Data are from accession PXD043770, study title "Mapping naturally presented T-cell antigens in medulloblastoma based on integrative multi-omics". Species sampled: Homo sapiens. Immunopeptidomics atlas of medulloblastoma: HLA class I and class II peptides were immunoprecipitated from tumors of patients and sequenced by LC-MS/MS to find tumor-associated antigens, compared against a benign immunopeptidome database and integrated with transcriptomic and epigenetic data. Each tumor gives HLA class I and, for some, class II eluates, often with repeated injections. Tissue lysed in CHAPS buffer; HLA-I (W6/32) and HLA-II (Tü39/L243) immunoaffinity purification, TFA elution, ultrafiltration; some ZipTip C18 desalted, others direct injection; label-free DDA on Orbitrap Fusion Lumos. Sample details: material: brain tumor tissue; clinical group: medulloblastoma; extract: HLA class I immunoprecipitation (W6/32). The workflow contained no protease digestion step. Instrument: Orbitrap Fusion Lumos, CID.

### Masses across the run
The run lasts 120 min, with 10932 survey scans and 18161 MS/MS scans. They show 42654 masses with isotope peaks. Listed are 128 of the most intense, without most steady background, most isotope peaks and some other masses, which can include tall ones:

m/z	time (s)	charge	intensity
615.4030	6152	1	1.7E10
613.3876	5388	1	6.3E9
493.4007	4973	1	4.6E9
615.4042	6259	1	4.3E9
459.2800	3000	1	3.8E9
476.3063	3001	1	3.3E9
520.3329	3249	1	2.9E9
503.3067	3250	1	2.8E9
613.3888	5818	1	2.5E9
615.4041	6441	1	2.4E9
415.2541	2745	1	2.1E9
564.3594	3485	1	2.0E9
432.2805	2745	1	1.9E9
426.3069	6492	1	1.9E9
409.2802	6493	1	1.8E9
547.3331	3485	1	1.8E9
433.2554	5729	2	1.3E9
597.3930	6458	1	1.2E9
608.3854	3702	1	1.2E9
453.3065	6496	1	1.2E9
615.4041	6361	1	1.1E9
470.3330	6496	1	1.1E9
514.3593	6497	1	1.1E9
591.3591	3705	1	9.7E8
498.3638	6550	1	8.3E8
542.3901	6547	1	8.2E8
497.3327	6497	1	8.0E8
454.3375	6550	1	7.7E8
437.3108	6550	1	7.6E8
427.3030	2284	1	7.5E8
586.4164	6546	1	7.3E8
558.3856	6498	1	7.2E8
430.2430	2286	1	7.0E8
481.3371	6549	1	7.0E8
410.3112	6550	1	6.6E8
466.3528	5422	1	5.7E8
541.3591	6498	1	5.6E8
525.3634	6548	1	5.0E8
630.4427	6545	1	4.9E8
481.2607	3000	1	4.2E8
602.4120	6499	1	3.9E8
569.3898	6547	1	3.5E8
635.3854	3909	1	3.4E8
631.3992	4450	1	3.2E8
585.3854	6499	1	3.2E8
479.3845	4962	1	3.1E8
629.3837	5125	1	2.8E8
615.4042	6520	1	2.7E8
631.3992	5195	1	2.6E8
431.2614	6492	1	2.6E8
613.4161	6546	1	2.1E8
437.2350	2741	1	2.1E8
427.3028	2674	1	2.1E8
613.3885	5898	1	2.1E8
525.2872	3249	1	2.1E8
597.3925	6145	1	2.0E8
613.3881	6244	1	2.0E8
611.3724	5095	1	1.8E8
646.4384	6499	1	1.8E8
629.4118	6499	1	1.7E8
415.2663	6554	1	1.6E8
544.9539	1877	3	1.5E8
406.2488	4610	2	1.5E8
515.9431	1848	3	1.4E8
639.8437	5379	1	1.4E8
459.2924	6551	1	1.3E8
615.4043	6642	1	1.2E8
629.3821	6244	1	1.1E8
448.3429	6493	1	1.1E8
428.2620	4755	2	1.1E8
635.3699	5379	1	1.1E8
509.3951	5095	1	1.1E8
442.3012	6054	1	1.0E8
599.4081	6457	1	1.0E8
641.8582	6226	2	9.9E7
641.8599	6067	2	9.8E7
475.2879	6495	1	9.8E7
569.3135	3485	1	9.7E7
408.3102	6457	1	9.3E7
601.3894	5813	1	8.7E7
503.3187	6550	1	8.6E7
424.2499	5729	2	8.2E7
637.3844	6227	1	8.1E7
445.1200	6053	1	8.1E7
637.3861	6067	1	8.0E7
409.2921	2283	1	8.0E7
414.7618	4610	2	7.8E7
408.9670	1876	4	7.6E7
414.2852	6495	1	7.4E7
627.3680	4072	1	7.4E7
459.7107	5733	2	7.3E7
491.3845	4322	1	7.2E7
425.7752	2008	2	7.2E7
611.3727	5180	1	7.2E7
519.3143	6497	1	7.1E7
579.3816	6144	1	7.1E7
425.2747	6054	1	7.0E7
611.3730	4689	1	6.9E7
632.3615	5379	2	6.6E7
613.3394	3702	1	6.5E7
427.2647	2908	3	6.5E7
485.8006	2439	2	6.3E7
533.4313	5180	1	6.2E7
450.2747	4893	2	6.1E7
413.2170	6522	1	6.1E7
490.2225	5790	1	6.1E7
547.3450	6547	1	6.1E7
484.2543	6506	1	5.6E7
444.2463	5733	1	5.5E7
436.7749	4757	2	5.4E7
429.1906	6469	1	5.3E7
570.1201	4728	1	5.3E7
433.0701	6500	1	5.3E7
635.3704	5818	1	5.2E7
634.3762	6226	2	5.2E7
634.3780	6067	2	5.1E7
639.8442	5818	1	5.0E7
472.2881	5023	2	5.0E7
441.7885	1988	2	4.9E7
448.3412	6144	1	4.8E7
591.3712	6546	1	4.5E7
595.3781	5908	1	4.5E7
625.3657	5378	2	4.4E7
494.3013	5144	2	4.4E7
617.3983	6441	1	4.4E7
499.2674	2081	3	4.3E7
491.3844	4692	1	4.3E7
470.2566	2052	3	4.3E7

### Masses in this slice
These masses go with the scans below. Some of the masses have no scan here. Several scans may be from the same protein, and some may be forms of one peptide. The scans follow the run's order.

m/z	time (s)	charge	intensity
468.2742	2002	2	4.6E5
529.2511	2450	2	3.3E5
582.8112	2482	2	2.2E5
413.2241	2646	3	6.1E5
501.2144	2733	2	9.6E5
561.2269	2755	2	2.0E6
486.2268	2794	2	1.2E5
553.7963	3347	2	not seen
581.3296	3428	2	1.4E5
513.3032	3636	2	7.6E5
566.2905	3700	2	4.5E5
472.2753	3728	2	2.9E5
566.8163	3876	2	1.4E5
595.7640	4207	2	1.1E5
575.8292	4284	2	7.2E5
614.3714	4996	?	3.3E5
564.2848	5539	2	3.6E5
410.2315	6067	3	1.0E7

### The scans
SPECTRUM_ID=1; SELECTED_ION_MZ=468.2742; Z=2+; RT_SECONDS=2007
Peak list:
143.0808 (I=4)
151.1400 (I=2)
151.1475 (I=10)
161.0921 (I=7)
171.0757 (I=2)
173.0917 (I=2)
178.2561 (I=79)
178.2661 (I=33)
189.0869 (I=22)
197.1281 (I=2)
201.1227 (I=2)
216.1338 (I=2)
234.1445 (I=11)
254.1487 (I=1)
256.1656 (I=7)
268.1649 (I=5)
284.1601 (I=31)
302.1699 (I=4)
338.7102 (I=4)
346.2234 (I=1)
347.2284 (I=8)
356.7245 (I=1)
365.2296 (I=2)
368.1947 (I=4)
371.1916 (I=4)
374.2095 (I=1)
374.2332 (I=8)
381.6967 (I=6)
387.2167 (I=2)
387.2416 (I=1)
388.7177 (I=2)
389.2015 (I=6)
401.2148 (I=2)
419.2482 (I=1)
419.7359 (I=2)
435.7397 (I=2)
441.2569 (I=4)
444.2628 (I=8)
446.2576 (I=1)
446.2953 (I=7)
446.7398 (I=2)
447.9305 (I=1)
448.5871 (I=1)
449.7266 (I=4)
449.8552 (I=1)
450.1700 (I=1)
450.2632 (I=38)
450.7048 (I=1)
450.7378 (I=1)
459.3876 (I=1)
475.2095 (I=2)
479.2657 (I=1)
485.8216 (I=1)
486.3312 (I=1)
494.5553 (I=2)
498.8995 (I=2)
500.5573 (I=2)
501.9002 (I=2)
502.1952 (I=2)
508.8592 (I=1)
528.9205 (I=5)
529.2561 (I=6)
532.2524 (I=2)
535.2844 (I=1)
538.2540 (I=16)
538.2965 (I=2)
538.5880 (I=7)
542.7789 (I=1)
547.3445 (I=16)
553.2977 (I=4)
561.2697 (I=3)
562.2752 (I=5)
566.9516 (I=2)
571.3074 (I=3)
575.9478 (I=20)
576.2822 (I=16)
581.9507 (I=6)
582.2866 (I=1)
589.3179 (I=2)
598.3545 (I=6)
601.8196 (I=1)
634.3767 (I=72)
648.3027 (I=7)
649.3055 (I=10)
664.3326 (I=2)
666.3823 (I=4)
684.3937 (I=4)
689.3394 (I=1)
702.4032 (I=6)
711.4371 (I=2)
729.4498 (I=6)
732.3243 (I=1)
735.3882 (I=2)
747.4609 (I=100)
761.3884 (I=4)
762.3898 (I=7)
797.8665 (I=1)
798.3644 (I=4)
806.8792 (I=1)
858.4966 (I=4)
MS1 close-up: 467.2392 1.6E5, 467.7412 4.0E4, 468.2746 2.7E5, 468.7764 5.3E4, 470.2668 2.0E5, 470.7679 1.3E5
Peptide candidates:
1) TSLSSKILS - 0.70
Interpreted peaks: 747.46 [y7], 634.38 [y6], 284.16 [b3-H2O], 189.09 [b2], 547.34 [y5], 374.23 [y7^2], 161.09 [a2], 389.20 [b4], 729.45 [y7-H2O], 302.17 [b3], 371.19 [b4-H2O], 201.12 [y2-H2O], 365.23 [y7-H2O^2], 171.08 [b2-H2O]

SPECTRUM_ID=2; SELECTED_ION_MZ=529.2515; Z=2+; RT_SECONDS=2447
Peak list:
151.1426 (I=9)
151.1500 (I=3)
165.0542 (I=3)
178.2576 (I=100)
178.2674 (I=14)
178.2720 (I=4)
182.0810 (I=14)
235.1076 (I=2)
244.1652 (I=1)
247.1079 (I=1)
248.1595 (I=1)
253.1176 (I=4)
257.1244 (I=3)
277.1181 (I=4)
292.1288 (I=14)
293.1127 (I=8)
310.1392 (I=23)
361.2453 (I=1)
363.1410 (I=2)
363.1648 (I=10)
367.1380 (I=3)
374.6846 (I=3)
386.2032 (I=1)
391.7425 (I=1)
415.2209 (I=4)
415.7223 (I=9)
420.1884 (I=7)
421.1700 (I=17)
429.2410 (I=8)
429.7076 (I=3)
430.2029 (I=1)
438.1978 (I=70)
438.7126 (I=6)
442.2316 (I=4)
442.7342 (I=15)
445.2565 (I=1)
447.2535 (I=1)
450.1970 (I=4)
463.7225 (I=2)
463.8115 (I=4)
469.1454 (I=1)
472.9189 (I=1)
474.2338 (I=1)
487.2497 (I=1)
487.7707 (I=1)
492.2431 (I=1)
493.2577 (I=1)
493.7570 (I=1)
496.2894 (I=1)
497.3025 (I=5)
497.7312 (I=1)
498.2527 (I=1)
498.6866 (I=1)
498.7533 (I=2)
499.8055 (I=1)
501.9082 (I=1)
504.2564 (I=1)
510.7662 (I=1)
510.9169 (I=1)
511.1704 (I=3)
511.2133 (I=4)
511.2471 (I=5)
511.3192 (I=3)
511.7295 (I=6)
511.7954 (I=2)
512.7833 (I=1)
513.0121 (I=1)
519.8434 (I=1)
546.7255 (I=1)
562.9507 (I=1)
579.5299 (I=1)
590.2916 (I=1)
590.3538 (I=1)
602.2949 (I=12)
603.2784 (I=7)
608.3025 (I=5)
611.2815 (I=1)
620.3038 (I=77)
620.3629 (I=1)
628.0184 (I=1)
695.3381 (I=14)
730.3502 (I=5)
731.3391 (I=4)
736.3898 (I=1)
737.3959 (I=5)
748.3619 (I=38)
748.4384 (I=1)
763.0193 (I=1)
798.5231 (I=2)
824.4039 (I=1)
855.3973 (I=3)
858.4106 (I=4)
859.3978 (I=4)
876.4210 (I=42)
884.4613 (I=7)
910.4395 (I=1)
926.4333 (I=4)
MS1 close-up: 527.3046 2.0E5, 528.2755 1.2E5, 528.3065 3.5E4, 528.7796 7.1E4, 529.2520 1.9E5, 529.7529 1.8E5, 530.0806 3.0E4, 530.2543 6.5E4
Peptide candidates:
1) QAYSGIQQY - 0.99
Interpreted peaks: 620.30 [b6], 438.20 [y3], 876.42 [b8], 748.36 [b7], 310.14 [y2], 421.17 [y3-NH3], 695.34 [y6], 182.08 [y1], 292.13 [y2-H2O], 602.29 [b6-H2O], 363.16 [b3], 293.11 [y2-NH3], 420.19 [y3-H2O], 603.28 [b6-NH3], 608.30 [y5], 730.35 [b7-H2O], 731.34 [b7-NH3], 859.40 [b8-NH3], 450.20 [b4], 257.12 [int QQ], 235.11 [int AY], 386.20 [int SGIQ]

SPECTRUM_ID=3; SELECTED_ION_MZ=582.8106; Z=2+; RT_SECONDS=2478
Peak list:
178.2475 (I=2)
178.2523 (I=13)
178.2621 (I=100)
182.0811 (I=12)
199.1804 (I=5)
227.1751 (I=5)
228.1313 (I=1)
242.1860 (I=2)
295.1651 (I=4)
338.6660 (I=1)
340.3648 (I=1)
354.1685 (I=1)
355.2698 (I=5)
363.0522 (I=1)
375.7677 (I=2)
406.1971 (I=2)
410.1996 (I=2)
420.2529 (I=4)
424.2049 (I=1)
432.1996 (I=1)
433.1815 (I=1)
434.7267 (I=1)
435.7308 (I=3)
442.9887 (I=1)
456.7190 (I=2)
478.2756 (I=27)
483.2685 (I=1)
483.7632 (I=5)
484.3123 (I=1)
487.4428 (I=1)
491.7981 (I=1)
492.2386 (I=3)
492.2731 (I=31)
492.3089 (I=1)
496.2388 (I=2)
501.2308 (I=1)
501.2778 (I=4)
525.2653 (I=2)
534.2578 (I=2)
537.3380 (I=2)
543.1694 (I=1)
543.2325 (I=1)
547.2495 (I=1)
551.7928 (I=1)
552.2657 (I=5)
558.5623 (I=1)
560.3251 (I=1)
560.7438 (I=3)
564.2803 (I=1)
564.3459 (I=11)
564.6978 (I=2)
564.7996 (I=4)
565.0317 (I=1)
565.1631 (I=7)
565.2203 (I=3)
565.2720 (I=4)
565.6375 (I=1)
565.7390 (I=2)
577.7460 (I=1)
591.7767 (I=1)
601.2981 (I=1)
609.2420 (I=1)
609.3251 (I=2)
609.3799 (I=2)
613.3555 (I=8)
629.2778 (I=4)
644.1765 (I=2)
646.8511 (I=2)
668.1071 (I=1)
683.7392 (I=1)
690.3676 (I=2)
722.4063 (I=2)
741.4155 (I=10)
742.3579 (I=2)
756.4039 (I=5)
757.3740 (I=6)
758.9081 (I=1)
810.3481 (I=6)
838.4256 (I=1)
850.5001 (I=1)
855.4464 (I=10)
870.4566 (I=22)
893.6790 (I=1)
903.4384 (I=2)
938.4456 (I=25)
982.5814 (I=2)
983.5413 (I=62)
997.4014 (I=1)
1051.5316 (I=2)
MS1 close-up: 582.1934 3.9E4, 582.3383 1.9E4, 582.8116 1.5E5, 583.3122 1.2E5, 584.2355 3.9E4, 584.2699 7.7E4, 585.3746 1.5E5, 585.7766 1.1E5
Peptide candidates:
1) ILKEEQELY - 0.99
Interpreted peaks: 983.54 [b8], 492.27 [b8^2], 938.45 [y7], 870.46 [b7], 182.08 [y1], 741.42 [b6], 613.36 [b5], 810.35 [y6], 199.18 [a2], 483.76 [b8-NH3^2], 552.27 [y4], 355.27 [b3], 227.18 [b2], 295.17 [y2], 435.73 [b7^2], 242.19 [int LK], 406.20 [y3-H2O], 1051.53 [y8], 534.26 [y4-H2O], 483.27 [b8-H2O^2], 424.20 [y3], 484.31 [b4]
Likely interfering peptide: EAIKILKGEY/2 at m/z 582.34, with 496.24 [y4], 609.33 [y5], 722.41 [y6], 850.50 [y7]

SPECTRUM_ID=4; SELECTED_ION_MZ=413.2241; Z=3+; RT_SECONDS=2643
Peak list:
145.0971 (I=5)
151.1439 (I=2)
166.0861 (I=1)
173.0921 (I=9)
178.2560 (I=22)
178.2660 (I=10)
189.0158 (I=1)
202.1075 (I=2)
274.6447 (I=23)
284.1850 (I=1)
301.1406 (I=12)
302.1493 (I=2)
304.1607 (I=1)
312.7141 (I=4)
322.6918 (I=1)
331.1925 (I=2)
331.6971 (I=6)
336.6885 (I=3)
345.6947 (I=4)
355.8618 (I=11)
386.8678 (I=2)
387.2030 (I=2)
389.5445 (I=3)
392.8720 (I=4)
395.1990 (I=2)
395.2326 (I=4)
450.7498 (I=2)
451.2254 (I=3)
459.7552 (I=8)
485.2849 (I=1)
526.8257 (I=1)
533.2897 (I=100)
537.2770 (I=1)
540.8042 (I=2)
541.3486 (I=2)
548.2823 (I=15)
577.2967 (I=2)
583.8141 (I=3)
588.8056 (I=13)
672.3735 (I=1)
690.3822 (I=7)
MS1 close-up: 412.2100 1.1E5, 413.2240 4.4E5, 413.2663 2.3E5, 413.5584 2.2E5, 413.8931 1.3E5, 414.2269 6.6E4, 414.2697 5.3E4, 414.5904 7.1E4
Peptide candidates:
1) ATFEKIPFER - 0.99
Interpreted peaks: 533.29 [y8^2], 274.64 [y4^2], 548.28 [y4], 355.86 [y8^3], 173.09 [b2], 459.76 [y7^2], 690.38 [b6], 145.10 [a2], 395.23 [y6^2], 345.69 [b6^2], 583.81 [y9^2], 389.54 [y9^3], 451.23 [y3], 336.69 [b6-H2O^2], 450.75 [y7-H2O^2], 302.15 [b3-H2O], 577.30 [b5], 672.37 [b6-H2O], 304.16 [y2]

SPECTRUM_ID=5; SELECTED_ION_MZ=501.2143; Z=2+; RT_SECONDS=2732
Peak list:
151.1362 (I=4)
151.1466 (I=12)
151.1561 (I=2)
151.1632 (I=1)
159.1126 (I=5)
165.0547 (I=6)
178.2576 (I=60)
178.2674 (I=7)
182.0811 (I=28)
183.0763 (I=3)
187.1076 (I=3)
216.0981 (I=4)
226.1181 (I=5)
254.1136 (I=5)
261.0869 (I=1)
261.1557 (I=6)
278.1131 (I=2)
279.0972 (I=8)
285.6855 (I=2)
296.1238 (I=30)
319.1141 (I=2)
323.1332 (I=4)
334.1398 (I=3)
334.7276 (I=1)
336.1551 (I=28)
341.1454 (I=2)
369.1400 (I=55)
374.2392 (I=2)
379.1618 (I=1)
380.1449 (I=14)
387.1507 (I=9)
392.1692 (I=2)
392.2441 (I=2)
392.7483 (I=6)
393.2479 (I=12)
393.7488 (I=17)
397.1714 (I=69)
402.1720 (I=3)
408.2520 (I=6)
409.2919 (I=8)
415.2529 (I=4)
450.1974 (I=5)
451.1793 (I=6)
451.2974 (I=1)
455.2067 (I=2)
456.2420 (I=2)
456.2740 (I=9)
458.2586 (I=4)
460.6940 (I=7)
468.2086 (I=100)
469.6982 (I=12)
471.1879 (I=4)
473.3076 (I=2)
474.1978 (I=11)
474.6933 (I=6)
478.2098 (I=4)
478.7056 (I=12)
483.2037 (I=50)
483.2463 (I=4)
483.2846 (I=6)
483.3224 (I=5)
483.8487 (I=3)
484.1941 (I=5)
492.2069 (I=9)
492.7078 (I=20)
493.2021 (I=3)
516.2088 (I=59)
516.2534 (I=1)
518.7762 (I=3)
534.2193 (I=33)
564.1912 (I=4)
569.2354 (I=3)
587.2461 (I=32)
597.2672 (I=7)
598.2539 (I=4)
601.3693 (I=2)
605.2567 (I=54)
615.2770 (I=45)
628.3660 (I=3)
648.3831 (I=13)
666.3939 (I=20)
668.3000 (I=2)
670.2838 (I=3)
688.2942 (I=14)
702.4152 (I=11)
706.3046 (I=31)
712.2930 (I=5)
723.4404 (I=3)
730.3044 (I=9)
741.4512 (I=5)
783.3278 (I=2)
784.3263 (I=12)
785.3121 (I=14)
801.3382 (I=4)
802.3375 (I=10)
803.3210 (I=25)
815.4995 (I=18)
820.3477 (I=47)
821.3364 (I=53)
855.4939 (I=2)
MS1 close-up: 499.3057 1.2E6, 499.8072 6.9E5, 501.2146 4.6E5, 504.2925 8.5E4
Peptide candidates:
1) EAADFATNY - 0.99
Interpreted peaks: 468.21 [y4], 397.17 [y3], 516.21 [b5-H2O], 369.14 [b4-H2O], 605.26 [b6], 820.35 [b8], 615.28 [y5], 534.22 [b5], 587.25 [b6-H2O], 706.30 [b7], 296.12 [y2], 182.08 [y1], 803.32 [b8-NH3], 380.14 [y3-NH3], 688.29 [b7-H2O], 802.34 [b8-H2O], 387.15 [b4], 730.30 [y6], 492.21 [prec-H2O^2], 279.10 [y2-NH3], 597.27 [y5-H2O], 451.18 [y4-NH3], 712.29 [y6-H2O], 254.11 [b3-H2O], 450.20 [y4-H2O], 801.34 [y7], 216.10 [int TN], 598.25 [y5-NH3], 334.14 [int ADF], 183.08 [b2-H2O], 783.33 [y7-H2O], 278.11 [y2-H2O], 379.16 [y3-H2O]
Likely interfering peptide: SVITQVLNK/2 at m/z 501.30, with 187.11 [b2], 261.16 [y2], 374.24 [y3], 473.31 [y4], 601.37 [y5], 628.37 [b6], 702.42 [y6], 741.45 [b7], 815.50 [y7], 855.49 [b8]

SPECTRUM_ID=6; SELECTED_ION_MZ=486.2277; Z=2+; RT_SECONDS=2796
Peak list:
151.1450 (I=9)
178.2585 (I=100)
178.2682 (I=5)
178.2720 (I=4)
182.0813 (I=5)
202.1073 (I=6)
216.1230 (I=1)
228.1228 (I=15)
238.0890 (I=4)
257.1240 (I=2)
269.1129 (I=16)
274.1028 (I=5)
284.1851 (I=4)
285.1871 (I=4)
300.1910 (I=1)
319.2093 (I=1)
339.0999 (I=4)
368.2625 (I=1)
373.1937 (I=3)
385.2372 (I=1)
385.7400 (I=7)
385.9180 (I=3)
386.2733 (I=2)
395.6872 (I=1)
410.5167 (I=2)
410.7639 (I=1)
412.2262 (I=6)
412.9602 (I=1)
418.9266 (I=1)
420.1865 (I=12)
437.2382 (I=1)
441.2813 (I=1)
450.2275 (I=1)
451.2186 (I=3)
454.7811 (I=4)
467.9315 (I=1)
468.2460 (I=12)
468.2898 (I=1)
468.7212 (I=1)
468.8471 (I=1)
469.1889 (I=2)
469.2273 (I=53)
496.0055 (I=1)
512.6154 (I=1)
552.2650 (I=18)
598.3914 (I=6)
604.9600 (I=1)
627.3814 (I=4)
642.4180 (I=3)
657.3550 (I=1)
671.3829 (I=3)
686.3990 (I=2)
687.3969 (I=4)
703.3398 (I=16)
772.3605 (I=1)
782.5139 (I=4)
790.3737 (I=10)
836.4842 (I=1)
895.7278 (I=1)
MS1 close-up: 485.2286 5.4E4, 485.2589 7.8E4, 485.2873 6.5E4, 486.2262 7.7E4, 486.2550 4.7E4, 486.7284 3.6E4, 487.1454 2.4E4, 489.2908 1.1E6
Peptide candidates:
1) NAAYPSVSY - 0.99
Interpreted peaks: 552.27 [y5], 269.11 [y2], 703.34 [b7], 420.19 [b4], 790.37 [b8], 182.08 [y1], 257.12 [b3], 772.36 [b8-H2O]

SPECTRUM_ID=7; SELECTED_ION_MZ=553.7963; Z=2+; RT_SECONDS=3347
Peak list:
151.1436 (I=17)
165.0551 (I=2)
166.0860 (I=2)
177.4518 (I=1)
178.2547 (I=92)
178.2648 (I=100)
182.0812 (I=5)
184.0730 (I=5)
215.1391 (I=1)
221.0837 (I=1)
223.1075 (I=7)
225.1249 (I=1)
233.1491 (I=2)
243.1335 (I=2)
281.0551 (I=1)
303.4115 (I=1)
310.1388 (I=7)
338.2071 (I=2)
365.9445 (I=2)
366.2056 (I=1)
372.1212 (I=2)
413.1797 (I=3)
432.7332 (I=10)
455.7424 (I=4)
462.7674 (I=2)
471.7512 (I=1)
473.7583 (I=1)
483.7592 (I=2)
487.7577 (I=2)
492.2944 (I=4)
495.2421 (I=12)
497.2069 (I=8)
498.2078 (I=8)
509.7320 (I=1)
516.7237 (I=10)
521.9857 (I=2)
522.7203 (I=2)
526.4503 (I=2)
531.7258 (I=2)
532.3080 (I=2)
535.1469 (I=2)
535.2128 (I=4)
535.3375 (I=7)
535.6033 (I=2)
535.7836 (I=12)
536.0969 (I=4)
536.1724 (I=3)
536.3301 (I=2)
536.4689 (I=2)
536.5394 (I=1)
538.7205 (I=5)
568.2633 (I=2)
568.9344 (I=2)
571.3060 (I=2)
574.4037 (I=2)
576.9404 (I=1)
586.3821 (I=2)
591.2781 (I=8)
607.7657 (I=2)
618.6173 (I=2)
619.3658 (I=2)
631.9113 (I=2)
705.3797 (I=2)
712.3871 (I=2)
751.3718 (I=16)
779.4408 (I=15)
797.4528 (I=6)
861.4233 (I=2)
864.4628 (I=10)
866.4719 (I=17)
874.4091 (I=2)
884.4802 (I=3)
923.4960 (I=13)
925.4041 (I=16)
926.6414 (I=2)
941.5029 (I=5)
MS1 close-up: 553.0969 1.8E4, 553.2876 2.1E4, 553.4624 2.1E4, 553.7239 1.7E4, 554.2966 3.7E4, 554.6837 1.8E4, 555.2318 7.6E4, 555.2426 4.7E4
Peptide candidates:
1) EIIGRDLSGF - 0.98
Interpreted peaks: 866.47 [b8-H2O], 751.37 [y7], 779.44 [b7-H2O], 923.50 [b9-H2O], 432.73 [y8^2], 864.46 [y8], 310.14 [y3], 223.11 [y2], 797.45 [b7], 941.50 [b9], 884.48 [b8], 166.09 [y1], 338.21 [b3-H2O], 243.13 [b2], 215.14 [a2], 225.12 [b2-H2O]

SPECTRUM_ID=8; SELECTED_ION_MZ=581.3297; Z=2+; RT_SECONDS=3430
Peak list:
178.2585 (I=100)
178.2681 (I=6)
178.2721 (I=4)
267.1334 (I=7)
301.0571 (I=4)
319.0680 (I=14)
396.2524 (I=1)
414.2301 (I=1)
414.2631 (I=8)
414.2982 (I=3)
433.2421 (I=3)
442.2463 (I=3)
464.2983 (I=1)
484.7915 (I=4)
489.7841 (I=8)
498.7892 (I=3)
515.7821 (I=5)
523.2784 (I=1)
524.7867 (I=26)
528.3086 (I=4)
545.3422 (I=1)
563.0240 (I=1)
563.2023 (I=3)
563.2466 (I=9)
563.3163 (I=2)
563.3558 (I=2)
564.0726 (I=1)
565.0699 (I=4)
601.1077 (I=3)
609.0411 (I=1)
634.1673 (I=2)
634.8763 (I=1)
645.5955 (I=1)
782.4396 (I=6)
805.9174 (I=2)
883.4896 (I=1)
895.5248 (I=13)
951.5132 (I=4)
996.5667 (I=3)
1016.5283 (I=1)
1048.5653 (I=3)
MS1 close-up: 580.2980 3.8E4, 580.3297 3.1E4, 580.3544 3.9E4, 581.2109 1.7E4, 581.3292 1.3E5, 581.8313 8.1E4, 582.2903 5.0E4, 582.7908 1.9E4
Peptide candidates:
1) IPNSKEILTF - 0.99
Interpreted peaks: 524.79 [y9^2], 895.52 [b8], 489.78 [b9-H2O^2], 267.13 [y2], 782.44 [b7], 515.78 [y9-H2O^2], 951.51 [y8], 498.79 [b9^2], 1048.57 [y9], 996.57 [b9]

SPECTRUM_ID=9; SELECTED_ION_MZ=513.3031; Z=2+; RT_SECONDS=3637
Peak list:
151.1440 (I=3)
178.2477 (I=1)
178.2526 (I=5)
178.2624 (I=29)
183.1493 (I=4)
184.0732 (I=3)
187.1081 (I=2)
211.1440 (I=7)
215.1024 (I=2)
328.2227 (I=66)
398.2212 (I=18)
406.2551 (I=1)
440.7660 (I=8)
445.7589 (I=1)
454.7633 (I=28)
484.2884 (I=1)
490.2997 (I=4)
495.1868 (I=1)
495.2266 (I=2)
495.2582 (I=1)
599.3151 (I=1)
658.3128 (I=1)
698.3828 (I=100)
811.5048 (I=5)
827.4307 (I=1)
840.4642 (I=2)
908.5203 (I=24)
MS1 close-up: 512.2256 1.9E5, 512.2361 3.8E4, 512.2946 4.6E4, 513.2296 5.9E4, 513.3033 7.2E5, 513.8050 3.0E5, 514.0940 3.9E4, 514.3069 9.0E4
Peptide candidates:
1) DVIRDVPLV - 0.99
Interpreted peaks: 698.38 [b6], 328.22 [y3], 454.76 [b8^2], 908.52 [b8], 398.22 [b7^2], 211.14 [int PL], 811.50 [y7], 183.15 [int PL-CO], 187.11 [a2], 215.10 [b2], 406.26 [y7^2], 445.76 [b8-H2O^2], 599.32 [b5], 484.29 [b4]

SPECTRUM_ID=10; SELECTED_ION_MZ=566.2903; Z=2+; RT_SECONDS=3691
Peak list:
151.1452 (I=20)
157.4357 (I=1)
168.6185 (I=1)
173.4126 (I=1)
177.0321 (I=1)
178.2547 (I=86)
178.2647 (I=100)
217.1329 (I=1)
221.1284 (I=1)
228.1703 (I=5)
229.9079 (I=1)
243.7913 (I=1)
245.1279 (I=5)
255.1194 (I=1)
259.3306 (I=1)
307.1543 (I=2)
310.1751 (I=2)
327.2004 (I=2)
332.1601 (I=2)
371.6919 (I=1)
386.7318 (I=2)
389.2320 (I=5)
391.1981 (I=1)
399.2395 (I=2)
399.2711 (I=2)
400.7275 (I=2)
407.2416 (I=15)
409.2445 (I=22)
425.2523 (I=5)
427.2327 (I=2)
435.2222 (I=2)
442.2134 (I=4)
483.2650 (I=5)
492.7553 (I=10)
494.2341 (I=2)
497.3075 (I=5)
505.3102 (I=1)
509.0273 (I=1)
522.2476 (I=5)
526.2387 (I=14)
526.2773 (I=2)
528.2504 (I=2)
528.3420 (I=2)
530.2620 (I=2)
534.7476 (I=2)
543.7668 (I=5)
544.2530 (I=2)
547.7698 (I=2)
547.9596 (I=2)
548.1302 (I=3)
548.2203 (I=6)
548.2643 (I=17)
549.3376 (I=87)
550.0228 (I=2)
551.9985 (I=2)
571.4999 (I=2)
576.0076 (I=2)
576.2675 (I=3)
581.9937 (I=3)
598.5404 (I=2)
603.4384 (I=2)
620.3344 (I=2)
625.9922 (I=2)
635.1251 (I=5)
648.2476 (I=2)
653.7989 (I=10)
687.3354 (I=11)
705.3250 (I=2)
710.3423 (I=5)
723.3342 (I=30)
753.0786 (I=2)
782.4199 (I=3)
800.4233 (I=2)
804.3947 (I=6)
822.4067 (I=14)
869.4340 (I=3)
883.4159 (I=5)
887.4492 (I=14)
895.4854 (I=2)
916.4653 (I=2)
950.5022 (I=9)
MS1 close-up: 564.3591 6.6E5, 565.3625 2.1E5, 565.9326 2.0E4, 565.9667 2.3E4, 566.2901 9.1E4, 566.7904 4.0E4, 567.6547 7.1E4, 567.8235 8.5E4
Peptide candidates:
1) FPSIYDVKY - 0.99
Interpreted peaks: 723.33 [b6], 409.24 [y3], 887.45 [y7], 822.41 [b7], 687.34 [y5], 492.76 [y8^2], 950.50 [b8], 804.39 [b7-H2O], 245.13 [b2], 869.43 [y7-H2O], 576.27 [int PSIYD], 435.22 [y7-H2O^2], 705.33 [b6-H2O], 427.23 [b4-H2O], 310.18 [y2], 332.16 [b3], 800.42 [y6], 217.13 [a2]

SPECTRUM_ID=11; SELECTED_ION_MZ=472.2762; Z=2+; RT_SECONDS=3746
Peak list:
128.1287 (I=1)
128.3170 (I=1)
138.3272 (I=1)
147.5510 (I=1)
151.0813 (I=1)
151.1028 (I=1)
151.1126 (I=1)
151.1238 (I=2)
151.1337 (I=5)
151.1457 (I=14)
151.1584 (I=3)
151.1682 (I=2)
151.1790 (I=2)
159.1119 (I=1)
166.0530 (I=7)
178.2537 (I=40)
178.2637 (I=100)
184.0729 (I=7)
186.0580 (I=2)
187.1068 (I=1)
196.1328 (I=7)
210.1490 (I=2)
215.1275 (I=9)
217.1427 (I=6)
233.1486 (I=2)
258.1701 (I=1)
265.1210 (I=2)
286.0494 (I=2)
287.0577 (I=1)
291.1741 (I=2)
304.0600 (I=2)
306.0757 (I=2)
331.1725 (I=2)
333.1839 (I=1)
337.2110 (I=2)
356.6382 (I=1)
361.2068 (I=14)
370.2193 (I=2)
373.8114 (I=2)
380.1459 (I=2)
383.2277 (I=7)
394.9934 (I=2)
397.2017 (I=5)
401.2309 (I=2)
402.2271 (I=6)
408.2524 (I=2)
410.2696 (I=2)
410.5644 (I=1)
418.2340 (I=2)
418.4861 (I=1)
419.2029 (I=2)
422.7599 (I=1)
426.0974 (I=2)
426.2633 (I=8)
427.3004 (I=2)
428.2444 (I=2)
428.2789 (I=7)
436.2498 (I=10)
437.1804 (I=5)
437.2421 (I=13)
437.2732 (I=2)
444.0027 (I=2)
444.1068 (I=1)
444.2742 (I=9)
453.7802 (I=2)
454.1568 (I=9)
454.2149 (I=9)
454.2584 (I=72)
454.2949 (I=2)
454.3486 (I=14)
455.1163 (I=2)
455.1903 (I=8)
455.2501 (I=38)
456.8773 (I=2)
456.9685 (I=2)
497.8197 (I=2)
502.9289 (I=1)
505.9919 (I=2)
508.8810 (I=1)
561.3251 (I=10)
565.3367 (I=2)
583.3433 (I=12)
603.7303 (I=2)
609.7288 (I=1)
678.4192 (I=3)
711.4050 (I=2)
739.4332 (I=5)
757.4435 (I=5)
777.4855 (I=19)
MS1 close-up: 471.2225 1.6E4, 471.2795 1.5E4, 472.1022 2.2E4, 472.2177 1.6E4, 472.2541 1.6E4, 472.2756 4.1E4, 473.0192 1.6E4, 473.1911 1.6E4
Peptide candidates:
1) SVPVSLQTL - 0.90
Interpreted peaks: 361.21 [y3], 583.34 [b6], 561.33 [y5], 383.23 [b4], 739.43 [y7-H2O], 757.44 [y7], 711.41 [b7], 565.34 [b6-H2O], 233.15 [y2], 159.11 [a2], 187.11 [b2]

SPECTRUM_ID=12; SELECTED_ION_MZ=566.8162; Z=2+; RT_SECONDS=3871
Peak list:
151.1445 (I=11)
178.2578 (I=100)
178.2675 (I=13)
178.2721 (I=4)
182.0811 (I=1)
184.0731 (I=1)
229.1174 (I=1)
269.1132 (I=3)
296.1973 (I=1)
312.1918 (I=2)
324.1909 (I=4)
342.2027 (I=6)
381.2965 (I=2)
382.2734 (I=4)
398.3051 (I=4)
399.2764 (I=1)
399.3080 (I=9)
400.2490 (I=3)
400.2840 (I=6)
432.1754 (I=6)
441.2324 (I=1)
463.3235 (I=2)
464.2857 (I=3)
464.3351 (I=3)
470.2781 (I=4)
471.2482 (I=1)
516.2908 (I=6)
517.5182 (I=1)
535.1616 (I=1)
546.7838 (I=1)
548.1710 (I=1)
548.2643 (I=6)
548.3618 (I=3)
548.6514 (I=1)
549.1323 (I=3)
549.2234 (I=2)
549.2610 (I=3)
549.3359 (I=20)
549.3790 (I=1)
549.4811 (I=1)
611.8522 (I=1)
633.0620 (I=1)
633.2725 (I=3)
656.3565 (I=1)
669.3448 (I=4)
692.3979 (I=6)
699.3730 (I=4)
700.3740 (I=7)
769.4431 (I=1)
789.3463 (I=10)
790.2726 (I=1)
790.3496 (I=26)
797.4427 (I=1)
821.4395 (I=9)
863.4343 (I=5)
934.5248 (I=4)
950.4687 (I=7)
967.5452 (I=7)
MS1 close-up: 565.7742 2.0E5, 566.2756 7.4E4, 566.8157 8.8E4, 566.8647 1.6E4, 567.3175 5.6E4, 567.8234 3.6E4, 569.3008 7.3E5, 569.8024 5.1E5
Peptide candidates:
1) TPIEEVKGLF - 0.90
Interpreted peaks: 821.44 [y7], 967.55 [b9], 516.29 [y9^2], 692.40 [y6], 934.52 [y8], 669.34 [b6], 464.29 [y4], 312.19 [b3], 769.44 [a7], 797.44 [b7], 441.23 [b4]
Likely interfering peptide: EVIPPYYSY/2 at m/z 565.77, with 182.08 [y1], 229.12 [b2], 269.11 [y2], 342.20 [b3], 432.18 [y3], 699.37 [b6], 789.35 [y6]

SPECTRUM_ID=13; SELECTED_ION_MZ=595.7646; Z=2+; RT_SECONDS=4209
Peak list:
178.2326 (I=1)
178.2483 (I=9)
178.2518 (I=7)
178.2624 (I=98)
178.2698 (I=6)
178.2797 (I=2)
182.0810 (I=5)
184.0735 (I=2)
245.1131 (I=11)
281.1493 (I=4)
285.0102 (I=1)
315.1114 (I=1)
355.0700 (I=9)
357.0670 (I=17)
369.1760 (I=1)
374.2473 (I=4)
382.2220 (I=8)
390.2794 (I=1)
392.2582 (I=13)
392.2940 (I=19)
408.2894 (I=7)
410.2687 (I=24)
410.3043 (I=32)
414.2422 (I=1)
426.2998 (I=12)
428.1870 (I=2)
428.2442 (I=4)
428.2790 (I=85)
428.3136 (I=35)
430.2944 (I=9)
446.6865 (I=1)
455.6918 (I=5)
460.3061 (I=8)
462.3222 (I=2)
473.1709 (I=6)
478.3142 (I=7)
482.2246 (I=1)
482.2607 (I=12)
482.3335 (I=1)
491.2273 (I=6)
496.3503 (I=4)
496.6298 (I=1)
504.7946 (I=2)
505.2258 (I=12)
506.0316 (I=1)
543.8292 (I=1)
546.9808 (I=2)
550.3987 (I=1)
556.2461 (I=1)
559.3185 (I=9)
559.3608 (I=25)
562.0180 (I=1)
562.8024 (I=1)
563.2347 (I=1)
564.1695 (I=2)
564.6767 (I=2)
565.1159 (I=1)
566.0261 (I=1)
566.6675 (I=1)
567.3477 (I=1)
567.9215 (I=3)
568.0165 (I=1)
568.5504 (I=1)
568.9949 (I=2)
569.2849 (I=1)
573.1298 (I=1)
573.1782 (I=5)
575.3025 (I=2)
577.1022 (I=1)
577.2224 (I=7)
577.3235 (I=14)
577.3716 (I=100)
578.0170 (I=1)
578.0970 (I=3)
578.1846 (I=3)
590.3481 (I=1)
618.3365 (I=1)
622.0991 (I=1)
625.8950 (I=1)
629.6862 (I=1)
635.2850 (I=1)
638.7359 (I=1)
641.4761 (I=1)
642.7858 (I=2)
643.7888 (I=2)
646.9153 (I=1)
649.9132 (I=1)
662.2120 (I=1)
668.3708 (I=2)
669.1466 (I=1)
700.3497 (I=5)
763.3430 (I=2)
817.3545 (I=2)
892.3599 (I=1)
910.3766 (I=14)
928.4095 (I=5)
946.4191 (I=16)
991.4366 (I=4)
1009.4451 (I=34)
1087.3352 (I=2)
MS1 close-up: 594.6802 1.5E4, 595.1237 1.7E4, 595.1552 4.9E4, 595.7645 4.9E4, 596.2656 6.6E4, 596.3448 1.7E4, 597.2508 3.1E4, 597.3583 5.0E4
Peptide candidates:
1) EPFNFQM[Oxidation]VY - 0.90
Interpreted peaks: 1009.45 [b8], 910.38 [b7], 182.08 [y1], 991.44 [b8-H2O], 281.15 [y2], 428.19 [y3], 817.35 [y6], 763.34 [b6], 635.29 [b5], 892.36 [b7-H2O], 556.25 [y4]

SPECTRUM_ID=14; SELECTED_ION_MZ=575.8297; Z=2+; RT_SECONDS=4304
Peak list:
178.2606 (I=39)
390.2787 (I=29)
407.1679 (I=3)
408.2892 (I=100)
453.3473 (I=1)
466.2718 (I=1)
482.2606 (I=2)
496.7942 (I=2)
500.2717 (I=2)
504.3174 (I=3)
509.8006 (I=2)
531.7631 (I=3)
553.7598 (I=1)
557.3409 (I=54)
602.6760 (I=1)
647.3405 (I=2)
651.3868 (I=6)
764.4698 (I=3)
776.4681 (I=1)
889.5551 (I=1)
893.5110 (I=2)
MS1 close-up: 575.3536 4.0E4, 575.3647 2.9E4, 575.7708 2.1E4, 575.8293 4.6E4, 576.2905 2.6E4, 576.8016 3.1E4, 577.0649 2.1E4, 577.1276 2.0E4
Peptide candidates:
1) GTVEIFPIFK - 0.90
Interpreted peaks: 651.39 [y5], 504.32 [y4], 764.47 [y6], 500.27 [b5], 893.51 [y7], 647.34 [b6], 482.26 [b5-H2O], 496.79 [y8^2]

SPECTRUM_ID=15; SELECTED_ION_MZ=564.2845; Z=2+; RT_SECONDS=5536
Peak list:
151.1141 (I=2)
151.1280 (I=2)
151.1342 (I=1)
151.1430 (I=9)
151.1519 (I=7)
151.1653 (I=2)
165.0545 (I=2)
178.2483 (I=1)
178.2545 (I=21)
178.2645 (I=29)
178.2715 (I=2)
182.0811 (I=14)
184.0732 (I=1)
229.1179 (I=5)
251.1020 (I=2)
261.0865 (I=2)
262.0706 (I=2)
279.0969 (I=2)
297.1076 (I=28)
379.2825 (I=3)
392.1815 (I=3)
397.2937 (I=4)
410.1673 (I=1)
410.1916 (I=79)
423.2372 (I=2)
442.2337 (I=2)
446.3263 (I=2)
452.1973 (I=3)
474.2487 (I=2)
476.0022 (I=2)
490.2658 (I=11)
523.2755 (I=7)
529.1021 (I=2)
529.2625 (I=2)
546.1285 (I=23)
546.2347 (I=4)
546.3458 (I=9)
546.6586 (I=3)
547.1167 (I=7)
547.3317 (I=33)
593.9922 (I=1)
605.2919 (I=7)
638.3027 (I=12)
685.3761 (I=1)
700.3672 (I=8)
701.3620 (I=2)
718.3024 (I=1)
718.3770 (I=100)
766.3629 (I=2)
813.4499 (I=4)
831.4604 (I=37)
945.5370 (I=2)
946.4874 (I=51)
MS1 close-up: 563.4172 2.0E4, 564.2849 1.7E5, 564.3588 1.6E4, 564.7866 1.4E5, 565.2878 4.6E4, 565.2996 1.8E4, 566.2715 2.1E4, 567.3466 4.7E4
Peptide candidates:
1) FTIQDILDY - 0.99
Interpreted peaks: 718.38 [b6], 410.19 [y3], 946.49 [b8], 831.46 [b7], 297.11 [y2], 182.08 [y1], 638.30 [y5], 490.27 [b4], 700.37 [b6-H2O], 605.29 [b5], 523.28 [y4], 229.12 [int DI], 813.45 [b7-H2O], 392.18 [y3-H2O], 766.36 [y6], 279.10 [y2-H2O]

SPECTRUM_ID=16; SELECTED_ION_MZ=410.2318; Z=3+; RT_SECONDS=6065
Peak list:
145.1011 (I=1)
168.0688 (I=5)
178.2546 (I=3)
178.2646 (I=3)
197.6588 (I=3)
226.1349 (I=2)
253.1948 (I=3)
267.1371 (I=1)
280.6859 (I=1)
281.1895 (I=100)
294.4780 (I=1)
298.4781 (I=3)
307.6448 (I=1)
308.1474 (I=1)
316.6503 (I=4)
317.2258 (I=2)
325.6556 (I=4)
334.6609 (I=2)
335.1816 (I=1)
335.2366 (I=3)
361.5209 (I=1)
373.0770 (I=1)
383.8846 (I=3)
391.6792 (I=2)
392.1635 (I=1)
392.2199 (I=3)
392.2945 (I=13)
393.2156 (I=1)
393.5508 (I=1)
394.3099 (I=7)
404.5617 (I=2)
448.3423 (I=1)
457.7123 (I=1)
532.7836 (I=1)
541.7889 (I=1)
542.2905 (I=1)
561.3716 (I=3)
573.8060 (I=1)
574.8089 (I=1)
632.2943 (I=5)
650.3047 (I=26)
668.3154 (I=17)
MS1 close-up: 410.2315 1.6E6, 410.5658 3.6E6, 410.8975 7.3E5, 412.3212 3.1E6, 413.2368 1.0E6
Peptide candidates: none found

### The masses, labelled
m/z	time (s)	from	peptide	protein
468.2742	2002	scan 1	TSLSSKILS (uncertain)	-
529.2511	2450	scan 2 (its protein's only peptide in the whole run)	QAYSGIQQY	CELF1 (or a close relative) (rests on one peptide)
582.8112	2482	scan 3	ILKEEQELY	MYO6
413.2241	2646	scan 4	ATFEKIPFER	FAR2
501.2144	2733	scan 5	EAADFATNY	MICAL2
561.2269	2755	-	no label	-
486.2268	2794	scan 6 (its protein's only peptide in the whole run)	NAAYPSVSY	SEC24B (rests on one peptide)
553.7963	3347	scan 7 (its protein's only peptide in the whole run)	EIIGRDLSGF	NFATC4 (rests on one peptide)
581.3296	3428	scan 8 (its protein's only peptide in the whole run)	IPNSKEILTF	UTP15 (rests on one peptide)
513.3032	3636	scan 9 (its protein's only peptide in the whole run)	DVIRDVPLV	FBXL18 (rests on one peptide)
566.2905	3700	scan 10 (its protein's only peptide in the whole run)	FPSIYDVKY	CNOT8 (rests on one peptide)
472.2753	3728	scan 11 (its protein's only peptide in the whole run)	SVPVSLQTL	WRAP73 (rests on one peptide)
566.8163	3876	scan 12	TPIEEVKGLF	LARP4
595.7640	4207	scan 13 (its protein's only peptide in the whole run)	EPFNFQM[Oxidation]VY	ORC4 (rests on one peptide)
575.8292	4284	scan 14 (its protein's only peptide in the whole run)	GTVEIFPIFK	MACF1 (rests on one peptide)
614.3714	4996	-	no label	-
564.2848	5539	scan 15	FTIQDILDY	EXOC1
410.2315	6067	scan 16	no label	-